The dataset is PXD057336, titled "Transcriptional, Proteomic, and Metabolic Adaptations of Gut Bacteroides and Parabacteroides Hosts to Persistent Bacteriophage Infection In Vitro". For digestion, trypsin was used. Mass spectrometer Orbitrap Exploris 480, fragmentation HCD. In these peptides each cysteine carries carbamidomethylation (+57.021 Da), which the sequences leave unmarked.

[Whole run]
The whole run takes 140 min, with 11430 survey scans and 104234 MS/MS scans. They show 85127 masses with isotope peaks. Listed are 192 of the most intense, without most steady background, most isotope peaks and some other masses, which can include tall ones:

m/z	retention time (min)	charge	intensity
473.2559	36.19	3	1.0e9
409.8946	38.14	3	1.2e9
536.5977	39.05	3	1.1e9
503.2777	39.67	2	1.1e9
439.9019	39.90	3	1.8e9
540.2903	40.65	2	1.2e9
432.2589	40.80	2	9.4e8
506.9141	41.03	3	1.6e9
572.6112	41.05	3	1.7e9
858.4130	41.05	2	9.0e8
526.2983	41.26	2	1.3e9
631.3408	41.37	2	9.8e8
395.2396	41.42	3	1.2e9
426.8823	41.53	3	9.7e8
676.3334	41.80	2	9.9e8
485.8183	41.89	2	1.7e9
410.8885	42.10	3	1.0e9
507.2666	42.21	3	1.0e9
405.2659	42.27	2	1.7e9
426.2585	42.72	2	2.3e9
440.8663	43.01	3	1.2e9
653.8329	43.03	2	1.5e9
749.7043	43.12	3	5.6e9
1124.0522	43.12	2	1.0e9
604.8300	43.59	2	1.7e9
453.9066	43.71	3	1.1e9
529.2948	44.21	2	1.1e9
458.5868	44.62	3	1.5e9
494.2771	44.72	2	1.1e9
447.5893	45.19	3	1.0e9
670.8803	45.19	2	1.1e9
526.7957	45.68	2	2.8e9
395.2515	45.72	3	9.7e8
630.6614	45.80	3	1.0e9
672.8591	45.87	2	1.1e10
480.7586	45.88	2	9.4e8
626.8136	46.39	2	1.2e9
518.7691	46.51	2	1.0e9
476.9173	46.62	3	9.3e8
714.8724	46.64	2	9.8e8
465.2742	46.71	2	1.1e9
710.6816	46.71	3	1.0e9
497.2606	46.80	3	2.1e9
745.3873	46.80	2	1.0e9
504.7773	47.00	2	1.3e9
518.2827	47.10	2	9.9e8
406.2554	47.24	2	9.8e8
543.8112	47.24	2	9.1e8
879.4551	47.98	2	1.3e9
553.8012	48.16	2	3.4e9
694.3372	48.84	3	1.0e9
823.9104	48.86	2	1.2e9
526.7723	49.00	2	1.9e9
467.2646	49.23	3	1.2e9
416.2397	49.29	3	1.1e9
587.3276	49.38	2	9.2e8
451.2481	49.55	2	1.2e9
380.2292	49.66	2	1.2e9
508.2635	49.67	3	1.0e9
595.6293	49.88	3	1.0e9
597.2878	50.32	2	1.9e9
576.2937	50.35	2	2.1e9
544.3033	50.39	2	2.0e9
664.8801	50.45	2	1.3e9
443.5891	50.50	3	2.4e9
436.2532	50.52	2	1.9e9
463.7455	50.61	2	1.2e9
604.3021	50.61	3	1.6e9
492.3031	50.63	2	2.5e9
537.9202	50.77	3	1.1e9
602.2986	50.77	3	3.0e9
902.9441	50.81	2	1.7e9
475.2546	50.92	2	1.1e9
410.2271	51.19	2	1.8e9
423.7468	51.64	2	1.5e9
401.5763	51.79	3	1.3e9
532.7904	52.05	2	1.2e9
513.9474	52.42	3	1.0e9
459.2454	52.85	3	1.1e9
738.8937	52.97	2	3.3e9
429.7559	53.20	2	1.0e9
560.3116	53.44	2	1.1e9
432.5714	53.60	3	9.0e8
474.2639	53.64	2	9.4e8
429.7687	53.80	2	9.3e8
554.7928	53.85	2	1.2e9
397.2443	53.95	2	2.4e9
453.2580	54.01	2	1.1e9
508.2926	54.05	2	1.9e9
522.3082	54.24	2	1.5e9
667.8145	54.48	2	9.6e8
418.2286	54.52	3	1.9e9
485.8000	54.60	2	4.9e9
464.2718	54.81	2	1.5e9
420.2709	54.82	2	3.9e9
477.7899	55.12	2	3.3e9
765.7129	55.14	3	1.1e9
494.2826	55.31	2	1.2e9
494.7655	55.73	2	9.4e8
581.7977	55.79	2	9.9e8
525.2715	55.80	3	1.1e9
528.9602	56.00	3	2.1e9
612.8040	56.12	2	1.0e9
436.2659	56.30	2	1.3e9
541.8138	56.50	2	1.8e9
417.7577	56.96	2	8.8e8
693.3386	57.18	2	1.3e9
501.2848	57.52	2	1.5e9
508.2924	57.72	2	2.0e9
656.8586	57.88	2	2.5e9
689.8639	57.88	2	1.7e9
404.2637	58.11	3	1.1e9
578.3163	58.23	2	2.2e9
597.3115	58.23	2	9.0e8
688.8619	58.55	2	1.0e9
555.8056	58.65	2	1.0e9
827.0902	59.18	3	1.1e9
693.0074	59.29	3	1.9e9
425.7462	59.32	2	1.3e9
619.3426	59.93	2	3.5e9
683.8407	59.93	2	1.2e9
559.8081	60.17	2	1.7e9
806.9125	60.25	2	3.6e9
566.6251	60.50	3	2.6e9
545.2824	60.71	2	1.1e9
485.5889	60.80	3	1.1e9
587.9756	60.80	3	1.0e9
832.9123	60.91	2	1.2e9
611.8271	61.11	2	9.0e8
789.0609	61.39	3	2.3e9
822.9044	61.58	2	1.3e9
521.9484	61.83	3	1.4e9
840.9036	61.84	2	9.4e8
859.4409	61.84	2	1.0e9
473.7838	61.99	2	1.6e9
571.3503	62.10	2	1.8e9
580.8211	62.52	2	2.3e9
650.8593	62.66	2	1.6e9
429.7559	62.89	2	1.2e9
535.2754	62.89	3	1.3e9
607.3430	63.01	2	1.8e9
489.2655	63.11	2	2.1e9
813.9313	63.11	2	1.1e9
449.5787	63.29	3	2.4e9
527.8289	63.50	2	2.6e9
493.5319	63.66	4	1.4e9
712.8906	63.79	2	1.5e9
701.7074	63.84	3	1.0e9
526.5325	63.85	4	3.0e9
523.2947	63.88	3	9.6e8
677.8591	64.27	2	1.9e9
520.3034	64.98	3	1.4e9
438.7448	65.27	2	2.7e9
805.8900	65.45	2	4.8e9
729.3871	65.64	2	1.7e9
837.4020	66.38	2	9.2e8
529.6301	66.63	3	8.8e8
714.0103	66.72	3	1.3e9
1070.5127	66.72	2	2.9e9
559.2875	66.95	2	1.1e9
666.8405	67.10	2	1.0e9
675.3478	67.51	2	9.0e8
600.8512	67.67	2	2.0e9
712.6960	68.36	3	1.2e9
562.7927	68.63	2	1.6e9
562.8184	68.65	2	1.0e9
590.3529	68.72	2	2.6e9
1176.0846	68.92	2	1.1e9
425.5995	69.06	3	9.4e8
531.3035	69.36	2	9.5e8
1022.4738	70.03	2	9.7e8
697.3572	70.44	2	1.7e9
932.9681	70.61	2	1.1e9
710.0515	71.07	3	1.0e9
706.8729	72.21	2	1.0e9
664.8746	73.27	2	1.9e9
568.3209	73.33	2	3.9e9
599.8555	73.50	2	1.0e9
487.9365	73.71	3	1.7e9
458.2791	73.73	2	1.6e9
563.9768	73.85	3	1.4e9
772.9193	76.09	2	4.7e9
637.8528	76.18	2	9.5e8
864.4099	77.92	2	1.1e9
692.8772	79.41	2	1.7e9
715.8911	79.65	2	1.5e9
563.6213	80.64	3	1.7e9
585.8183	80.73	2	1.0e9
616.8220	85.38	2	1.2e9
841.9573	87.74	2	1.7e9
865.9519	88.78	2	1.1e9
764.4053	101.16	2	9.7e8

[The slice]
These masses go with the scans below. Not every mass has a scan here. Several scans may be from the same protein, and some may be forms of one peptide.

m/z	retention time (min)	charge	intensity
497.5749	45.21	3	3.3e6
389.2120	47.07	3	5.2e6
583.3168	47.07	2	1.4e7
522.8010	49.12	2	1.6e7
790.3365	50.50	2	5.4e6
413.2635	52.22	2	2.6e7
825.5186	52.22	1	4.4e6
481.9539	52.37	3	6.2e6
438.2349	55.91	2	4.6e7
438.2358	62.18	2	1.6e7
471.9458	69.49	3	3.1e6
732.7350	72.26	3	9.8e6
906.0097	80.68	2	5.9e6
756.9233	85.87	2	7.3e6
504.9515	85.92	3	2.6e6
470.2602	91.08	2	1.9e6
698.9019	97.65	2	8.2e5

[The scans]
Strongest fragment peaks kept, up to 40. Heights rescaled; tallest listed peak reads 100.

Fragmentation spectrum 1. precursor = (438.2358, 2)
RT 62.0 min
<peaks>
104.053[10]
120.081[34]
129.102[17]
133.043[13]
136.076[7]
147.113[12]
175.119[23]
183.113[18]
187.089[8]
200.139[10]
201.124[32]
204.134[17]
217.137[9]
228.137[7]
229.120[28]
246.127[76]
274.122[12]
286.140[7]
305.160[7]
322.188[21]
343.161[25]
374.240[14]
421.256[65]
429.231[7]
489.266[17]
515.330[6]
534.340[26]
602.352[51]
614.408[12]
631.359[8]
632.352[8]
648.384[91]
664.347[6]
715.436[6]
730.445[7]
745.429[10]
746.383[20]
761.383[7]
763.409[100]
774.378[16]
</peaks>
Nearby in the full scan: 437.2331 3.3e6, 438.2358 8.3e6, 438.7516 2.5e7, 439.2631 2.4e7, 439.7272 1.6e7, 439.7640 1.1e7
Annotation: 147.113 is y1, 374.240 is y3, 489.266 is y4, 602.352 is y5, 274.122 is b2, 129.102 is y1-H2O, 246.127 is a2, 429.231 is parent-H2O++, 343.161 is internal-LDN
Candidate: SWLDNLK
ID confidence: 40%
Other possibilities: SWIDNLK, probability 40%
The I/L forms fit the peaks equally well.

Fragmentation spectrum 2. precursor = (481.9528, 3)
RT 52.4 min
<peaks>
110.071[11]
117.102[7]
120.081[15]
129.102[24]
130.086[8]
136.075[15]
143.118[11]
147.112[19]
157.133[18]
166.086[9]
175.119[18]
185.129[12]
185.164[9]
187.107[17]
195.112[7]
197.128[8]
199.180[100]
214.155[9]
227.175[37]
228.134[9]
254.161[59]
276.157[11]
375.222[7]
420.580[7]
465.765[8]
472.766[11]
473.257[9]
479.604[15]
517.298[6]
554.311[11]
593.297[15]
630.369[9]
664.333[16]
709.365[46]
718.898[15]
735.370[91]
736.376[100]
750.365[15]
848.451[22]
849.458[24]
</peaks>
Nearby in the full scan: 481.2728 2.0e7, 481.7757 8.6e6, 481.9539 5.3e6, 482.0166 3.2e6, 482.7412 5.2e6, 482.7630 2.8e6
Annotation: 147.112 is y1, 630.369 is y11++, 420.580 is y11+++, 185.129 is b2, 849.458 is b8, 129.102 is y1-H2O, 130.086 is y1-NH3, 465.765 is b9-H2O++, 157.133 is a2, 110.071 is imm. H, 136.075 is imm. Y
Candidate: IAPVYHAPVVHLK
ID confidence: 90%
Other possibilities: none
Probably mixed in: ILAASMVEK, charge 2, m/z 481.27; its peaks: 227.175 is b2, 276.157 is y2, 375.222 is y3, 593.297 is y5, 664.333 is y6, 735.370 is y7, 848.451 is y8

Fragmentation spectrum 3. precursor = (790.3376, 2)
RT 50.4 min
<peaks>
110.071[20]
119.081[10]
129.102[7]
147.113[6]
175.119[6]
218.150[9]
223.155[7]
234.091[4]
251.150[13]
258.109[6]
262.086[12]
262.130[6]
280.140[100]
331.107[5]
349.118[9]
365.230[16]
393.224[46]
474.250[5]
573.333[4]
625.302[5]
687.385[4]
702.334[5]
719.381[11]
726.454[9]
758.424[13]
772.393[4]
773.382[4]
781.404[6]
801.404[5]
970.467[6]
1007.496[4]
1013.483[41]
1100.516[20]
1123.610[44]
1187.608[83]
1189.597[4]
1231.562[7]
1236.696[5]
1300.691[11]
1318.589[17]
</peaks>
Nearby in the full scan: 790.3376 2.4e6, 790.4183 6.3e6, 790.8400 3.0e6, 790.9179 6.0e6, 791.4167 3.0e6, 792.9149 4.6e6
Annotation: 175.119 is y1, 474.250 is y4, 702.334 is y6, 801.404 is y7, 1013.483 is y9, 1100.516 is y10, 1231.562 is y11, 1318.589 is y12, 262.086 is b2, 349.118 is b3, 331.107 is b3-H2O, 234.091 is a2
Candidate: TCSMSPDVNNPAMR
ID confidence: 99%
Other possibilities: none
Probably mixed in: AAHLPEQM(ox)IQNIAK, charge 2, m/z 790.41; its peaks: 147.113 is y1, 218.150 is y2, 280.140 is b3, 393.224 is b4, 573.333 is y5, 1007.496 is b9, 1187.608 is y10, 1300.691 is y11

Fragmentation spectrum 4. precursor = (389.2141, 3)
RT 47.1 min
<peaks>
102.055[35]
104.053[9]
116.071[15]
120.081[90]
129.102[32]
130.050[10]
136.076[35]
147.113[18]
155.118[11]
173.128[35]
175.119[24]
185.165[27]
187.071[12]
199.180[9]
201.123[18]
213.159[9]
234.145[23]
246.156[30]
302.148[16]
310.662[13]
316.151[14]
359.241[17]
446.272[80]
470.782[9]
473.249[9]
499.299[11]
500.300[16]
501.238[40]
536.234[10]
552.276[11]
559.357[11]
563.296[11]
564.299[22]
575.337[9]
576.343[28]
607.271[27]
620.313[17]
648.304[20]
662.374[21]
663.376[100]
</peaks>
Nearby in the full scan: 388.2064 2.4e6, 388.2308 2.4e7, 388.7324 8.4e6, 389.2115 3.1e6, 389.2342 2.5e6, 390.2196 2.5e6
Annotation: 175.119 is y1, 246.156 is y2, 359.241 is y3, 446.272 is y4, 559.357 is y5, 536.234 is b4, 607.271 is b5, 102.055 is imm. E, 136.076 is imm. Y
Candidate: KYDEALSIAR
ID confidence: 90%
Other possibilities: none

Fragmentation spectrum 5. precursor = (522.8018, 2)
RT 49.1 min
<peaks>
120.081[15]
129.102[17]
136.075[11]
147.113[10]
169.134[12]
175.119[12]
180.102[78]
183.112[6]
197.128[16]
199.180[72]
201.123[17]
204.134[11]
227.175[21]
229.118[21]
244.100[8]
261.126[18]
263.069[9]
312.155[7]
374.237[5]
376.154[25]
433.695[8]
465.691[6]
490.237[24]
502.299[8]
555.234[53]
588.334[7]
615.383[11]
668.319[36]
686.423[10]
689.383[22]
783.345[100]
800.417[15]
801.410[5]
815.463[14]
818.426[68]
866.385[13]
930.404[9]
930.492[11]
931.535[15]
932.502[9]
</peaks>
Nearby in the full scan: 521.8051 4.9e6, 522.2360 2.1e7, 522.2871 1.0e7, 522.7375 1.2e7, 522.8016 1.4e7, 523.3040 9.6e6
Annotation: 147.113 is y1, 588.334 is y5, 689.383 is y6, 818.426 is y7, 227.175 is b2, 129.102 is y1-H2O, 800.417 is y7-H2O, 199.180 is a2
Candidate: LIETAEQLK
ID confidence: 99%
Other possibilities: none
Probably mixed in: LDEAIQAVGK, charge 2, m/z 522.29; its peaks: 204.134 is y2, 229.118 is b2, 374.237 is y4, 502.299 is y5, 615.383 is y6, 686.423 is y7, 815.463 is y8, 930.492 is y9

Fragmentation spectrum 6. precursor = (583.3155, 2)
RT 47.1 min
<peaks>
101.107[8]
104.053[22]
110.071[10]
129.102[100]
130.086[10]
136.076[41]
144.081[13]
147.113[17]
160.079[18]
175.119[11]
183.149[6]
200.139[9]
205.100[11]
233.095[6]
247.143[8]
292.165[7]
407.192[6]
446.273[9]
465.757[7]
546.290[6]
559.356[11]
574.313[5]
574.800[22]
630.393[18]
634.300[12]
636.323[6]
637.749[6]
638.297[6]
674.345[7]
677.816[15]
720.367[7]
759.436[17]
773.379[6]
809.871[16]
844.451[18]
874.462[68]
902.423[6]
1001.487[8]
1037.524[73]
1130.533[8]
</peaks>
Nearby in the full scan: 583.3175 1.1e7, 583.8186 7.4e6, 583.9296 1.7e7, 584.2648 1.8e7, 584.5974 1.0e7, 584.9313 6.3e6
The same neutral mass as scan 4, at another charge and at about the same time. Shared peaks include scan 4's y1, y4 and y5.
Annotation: 175.119 is y1, 446.273 is y4, 559.356 is y5, 630.393 is y6, 759.436 is y7, 874.462 is y8, 1037.524 is y9, 292.165 is b2, 407.192 is b3, 101.107 is a1, 574.313 is parent-H2O++, 574.800 is parent-NH3++, 136.076 is imm. Y
Candidate: KYDEALSIAR
ID confidence: 99%
Other possibilities: none
Probably mixed in: MTYSHEVEHMCVVK, charge 3, m/z 583.93; its peaks: 147.113 is y1, 233.095 is b2, 636.323 is y5, 773.379 is y6, 902.423 is y7, 1001.487 is y8, 1130.533 is y9

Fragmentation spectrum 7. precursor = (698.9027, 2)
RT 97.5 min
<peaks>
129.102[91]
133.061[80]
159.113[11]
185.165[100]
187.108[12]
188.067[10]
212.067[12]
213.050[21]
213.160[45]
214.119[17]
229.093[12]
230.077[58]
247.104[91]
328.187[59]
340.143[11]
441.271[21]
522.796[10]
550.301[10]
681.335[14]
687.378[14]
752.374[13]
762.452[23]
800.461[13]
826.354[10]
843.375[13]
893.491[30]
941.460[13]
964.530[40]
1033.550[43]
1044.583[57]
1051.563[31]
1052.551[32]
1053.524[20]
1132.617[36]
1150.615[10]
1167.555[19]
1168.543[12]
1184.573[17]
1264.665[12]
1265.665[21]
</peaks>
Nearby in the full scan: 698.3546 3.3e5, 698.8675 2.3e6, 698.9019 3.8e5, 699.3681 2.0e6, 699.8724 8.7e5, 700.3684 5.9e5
Annotation: 687.378 is y6, 800.461 is y7, 1044.583 is y9, 522.796 is y9++
Candidate: (pyro)-QLKPFLEQLAAR
ID confidence: 90%
Other possibilities: none
Probably mixed in: VLDLIAHMASVNN, charge 2, m/z 698.87; its peaks: 133.061 is y1, 213.160 is b2, 247.104 is y2, 328.187 is b3, 441.271 is b4, 762.452 is b7, 843.375 is y8, 893.491 is b8, 964.530 is b9, 1051.563 is b10, 1184.573 is y11, 1264.665 is b12

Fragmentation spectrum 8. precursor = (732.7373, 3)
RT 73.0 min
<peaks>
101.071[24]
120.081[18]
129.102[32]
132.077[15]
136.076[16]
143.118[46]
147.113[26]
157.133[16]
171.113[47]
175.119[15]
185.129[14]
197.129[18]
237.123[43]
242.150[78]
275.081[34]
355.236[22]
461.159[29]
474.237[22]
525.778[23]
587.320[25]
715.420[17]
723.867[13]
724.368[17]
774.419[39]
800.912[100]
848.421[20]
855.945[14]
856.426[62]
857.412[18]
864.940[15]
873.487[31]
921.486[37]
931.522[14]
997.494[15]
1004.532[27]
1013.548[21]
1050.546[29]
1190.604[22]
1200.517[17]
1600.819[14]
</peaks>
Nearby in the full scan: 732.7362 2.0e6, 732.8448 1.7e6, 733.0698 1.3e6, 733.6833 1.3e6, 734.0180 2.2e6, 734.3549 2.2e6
Annotation: 147.113 is y1, 1600.819 is y16, 800.912 is y16++, 864.940 is y17++, 921.486 is y18++, 1013.548 is y20++, 171.113 is b2, 242.150 is b3, 355.236 is b4, 129.102 is y1-H2O, 855.945 is y17-H2O++, 856.426 is y17-NH3++, 1004.532 is y20-H2O++, 143.118 is a2, 157.133 is internal-AI-CO, 185.129 is internal-AI, 197.129 is internal-PV, 101.071 is imm. Q
Candidate: AVAILQPVIEAEKQEGSASAGK
ID confidence: 90%
Other possibilities: none

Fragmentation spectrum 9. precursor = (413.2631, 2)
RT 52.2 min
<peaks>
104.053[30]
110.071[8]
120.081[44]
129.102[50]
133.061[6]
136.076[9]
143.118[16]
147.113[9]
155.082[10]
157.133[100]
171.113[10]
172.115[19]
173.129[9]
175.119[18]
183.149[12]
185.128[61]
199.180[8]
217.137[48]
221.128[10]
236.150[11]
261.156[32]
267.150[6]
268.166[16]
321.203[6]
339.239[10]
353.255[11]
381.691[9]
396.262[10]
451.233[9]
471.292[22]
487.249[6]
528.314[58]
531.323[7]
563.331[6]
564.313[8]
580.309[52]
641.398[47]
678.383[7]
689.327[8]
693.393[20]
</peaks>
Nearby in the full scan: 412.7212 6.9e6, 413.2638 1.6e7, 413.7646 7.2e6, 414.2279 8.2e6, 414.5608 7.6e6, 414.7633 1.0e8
Annotation: 133.061 is y1, 261.156 is y2, 471.292 is y4, 236.150 is y4++, 528.314 is y5, 641.398 is y6, 321.203 is y6++, 185.128 is b2, 157.133 is a2, 143.118 is internal-IG-CO, 155.082 is internal-GP, 171.113 is internal-IG, 268.166 is internal-IGP, 339.239 is internal-PIK, 396.262 is internal-GPIK
Candidate: ALIGPIKN
ID confidence: 99%
Other possibilities: none

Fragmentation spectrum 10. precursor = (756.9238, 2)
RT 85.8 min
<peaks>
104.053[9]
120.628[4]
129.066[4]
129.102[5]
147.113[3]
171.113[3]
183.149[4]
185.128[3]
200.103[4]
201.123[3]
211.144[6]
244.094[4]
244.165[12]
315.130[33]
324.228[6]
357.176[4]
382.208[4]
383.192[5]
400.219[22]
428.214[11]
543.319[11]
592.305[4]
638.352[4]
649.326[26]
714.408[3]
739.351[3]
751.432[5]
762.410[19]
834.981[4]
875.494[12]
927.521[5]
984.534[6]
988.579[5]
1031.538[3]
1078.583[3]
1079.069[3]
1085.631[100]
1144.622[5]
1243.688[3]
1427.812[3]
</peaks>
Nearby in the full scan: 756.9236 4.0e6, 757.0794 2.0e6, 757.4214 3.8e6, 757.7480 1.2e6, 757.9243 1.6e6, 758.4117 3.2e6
Annotation: 592.305 is y6, 649.326 is y7, 762.410 is y8, 875.494 is y9, 988.579 is y10, 1085.631 is y11, 543.319 is y11++, 129.066 is b2, 200.103 is b3, 315.130 is b4, 428.214 is b5, 638.352 is b7, 751.432 is b8, 400.219 is a5, 183.149 is internal-IP-CO, 211.144 is internal-IP, 244.094 is internal-GAD, 324.228 is internal-IPL, 357.176 is internal-GADI
Candidate: AGADIPLLIGGATTSR
ID confidence: 99%
Other possibilities: none
Probably mixed in: LGMNGQQIALVLDKQTDSLPK, charge 3, m/z 757.08; its peaks: 147.113 is y1, 171.113 is b2, 244.165 is y2, 1031.538 is y9, 1144.622 is y10, 1243.688 is y11, 1427.812 is y13

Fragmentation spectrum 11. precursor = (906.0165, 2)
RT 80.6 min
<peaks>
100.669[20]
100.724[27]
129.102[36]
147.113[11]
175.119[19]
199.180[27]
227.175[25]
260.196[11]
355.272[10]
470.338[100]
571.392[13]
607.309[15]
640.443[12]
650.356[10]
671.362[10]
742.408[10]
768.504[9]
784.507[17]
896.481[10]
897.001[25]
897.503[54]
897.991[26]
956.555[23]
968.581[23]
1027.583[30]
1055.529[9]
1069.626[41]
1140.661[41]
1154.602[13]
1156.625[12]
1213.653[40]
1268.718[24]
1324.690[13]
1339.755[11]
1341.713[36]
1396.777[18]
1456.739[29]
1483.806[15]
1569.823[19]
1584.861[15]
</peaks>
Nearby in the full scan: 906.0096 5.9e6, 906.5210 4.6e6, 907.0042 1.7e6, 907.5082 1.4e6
Annotation: 147.113 is y1, 260.196 is y2, 470.338 is y4, 640.443 is y6, 768.504 is y7, 968.581 is y9, 1069.626 is y10, 1140.661 is y11, 1268.718 is y12, 1339.755 is y13, 1396.777 is y14, 1483.806 is y15, 1584.861 is y16, 227.175 is b2, 671.362 is b7, 742.408 is b8, 1341.713 is b14, 129.102 is y1-H2O, 896.481 is b10-H2O, 1324.690 is b14-NH3, 199.180 is a2, 897.001 is parent-H2O++, 897.503 is parent-NH3++
Candidate: ILTSGAQATAEQGIPLLK
ID confidence: 99%
Other possibilities: none
Probably mixed in: KLLDQGEAGDNVGLLLR, charge 2, m/z 906.01; its peaks: 175.119 is y1, 355.272 is b3, 571.392 is y5, 784.507 is y7, 956.555 is y9, 1027.583 is y10, 1156.625 is y11, 1213.653 is y12, 1456.739 is y14, 1569.823 is y15

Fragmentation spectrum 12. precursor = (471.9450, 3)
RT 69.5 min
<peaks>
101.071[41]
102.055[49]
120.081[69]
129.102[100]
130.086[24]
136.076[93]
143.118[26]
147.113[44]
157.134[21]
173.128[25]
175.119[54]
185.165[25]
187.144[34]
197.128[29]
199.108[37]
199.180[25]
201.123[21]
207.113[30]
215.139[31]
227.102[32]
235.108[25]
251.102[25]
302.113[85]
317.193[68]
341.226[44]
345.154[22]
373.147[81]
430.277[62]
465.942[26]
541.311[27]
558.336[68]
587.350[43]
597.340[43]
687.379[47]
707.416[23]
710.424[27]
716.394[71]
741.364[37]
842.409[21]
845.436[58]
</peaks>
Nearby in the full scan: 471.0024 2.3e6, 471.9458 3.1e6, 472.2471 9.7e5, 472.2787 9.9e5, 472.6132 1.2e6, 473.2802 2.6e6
Annotation: 175.119 is y1, 317.193 is y3, 430.277 is y4, 558.336 is y5, 687.379 is y6, 541.311 is y5-NH3, 597.340 is b5-NH3, 710.424 is b6-NH3, 101.071 is a1, 465.942 is parent-H2O+++, 707.416 is parent++, 102.055 is imm. E, 120.081 is imm. F
Candidate: QLKPFLEQLAAR
ID confidence: 90%
Other possibilities: none

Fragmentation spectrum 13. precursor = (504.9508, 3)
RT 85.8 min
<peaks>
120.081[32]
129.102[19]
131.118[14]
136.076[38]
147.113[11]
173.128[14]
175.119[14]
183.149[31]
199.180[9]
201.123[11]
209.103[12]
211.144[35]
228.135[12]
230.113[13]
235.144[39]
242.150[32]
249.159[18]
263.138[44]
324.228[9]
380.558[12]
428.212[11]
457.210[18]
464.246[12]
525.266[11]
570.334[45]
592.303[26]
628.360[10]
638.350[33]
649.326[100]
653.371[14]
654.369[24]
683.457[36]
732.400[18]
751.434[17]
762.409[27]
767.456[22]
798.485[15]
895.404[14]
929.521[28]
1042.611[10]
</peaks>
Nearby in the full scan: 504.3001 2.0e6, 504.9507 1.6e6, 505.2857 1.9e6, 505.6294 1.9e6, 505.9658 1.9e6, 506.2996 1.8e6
Same neutral mass as scan 10, in a different charge state and at about the same time. Recurring here: scan 10's b5, b7, b8, y6, y7 and y8.
Annotation: 175.119 is y1, 464.246 is y4, 592.303 is y6, 649.326 is y7, 762.409 is y8, 428.212 is b5, 525.266 is b6, 638.350 is b7, 751.434 is b8, 228.135 is internal-IGG, 230.113 is internal-GAT, 324.228 is internal-IPL
Candidate: AGADIPLLIGGATTSR
ID confidence: 99%
Other possibilities: none
Probably mixed in: VYIPLMDPIAVKR, charge 3, m/z 505.63; its peaks: 263.138 is b2, 683.457 is y6, 798.485 is y7, 929.521 is y8, 1042.611 is y9

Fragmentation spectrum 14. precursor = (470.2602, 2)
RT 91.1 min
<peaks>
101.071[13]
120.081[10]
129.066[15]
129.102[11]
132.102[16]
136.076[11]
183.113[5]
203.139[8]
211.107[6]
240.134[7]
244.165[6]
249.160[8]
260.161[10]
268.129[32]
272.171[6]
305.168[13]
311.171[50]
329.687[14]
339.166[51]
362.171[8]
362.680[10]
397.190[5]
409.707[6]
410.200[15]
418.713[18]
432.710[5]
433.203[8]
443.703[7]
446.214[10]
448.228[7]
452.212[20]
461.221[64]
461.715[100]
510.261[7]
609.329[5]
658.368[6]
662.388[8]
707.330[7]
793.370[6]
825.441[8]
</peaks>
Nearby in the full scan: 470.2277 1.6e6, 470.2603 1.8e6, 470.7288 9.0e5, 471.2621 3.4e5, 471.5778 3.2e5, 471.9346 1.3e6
Annotation: 448.228 is y3, 658.368 is y5, 329.687 is y5++, 211.107 is b2, 362.171 is b4-NH3, 183.113 is a2, 101.071 is imm. Q
Candidate: (pyro)-QVAPLSWR
ID confidence: 90%
Other possibilities: none

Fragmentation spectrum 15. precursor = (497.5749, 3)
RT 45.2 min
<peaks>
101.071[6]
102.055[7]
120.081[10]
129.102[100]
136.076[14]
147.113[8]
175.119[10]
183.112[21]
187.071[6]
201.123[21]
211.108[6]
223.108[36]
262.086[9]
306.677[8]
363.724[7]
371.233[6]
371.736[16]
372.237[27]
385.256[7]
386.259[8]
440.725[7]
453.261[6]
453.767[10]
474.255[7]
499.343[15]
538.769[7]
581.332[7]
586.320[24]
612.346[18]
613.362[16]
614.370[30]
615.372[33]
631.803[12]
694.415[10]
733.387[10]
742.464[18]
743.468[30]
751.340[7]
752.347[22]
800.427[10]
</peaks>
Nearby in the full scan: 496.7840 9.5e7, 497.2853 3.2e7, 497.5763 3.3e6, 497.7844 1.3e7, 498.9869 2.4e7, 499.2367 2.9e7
Annotation: 175.119 is y1, 612.346 is y5, 306.677 is y5++, 800.427 is y7, 474.255 is y8++, 538.769 is y9++, 631.803 is y11++, 211.108 is b2-H2O, 102.055 is a1, 201.123 is a2, 120.081 is imm. F
Candidate: EVADEFSTPDKPR
ID confidence: 99%
Other possibilities: none

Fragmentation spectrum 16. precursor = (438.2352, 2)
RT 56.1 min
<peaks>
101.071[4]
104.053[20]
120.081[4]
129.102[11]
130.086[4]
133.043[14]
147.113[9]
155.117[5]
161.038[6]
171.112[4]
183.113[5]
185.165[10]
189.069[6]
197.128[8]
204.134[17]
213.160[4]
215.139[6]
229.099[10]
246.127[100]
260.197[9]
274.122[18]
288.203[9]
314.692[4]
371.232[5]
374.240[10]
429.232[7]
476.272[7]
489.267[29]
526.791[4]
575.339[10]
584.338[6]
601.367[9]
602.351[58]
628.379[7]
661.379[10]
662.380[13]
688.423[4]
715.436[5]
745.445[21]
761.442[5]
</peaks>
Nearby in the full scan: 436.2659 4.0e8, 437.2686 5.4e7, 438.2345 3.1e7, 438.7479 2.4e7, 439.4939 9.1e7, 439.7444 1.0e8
Annotation: 147.113 is y1, 260.197 is y2, 374.240 is y3, 489.267 is y4, 602.351 is y5, 274.122 is b2, 129.102 is y1-H2O, 130.086 is y1-NH3, 584.338 is y5-H2O, 246.127 is a2, 429.232 is parent-H2O++
Candidate: SWLDNLK
ID confidence: 45%
Other possibilities: SWIDNLK, probability 45%
The I/L forms fit the peaks equally well.
Probably mixed in: MGIVTDIK, charge 2, m/z 438.75; its peaks: 189.069 is b2, 476.272 is y4, 575.339 is y5, 688.423 is y6, 745.445 is y7

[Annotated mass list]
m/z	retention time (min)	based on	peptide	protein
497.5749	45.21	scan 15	EVADEFSTPDKPR	Methionine synthase (A0A6N2T0C2)
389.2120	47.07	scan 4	KYDEALSIAR	Methionine synthase (A0A6N2T0C2)
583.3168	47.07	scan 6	KYDEALSIAR	Methionine synthase (A0A6N2T0C2)
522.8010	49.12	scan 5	LIETAEQLK	Methionine synthase (A0A6N2T0C2)
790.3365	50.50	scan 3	TCSMSPDVNNPAMR	Methionine synthase (A0A6N2T0C2)
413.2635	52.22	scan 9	ALIGPIKN	cutC
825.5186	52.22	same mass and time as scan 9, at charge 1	ALIGPIKN	cutC
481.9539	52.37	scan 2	IAPVYHAPVVHLK	Methionine synthase (A0A6N2T0C2)
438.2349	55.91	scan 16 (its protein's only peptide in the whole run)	SWLDNLK (I or L uncertain)	SusC homolog (Q8A580) (rests on one peptide)
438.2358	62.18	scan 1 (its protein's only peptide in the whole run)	SWLDNLK (only a guess)	SusC homolog (Q8A580), if the peptide is right (rests on one peptide)
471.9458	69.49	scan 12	QLKPFLEQLAAR	Methionine synthase (A0A6N2T0C2)
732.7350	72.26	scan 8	AVAILQPVIEAEKQEGSASAGK	Methionine synthase (A0A6N2T0C2)
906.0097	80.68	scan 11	ILTSGAQATAEQGIPLLK	cutC
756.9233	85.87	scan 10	AGADIPLLIGGATTSR	Methionine synthase (A0A6N2T0C2)
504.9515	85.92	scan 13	AGADIPLLIGGATTSR	Methionine synthase (A0A6N2T0C2)
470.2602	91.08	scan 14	(pyro)-QVAPLSWR	Methionine synthase (A0A6N2T0C2)
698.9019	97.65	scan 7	(pyro)-QLKPFLEQLAAR	Methionine synthase (A0A6N2T0C2)

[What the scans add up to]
- Scans 2, 3, 4, 5, 6, 7, 8, 10, 12, 13, 14 and 15: 9 peptides of Methionine synthase (metH_2, A0A6N2T0C2, Bacteroides intestinalis). These scans cover residues 109-121, 133-146, 247-258, 373-382, 625-633, 647-654, 728-749, 825-840 and 847-859 of its 916 residues.
- Scans 9 and 11: 2 peptides of PF03932 family protein CutC (cutC, A0AAQ0RUI1, Bacteroides intestinalis). These scans cover residues 148-165 and 246-253 of its 253 residues.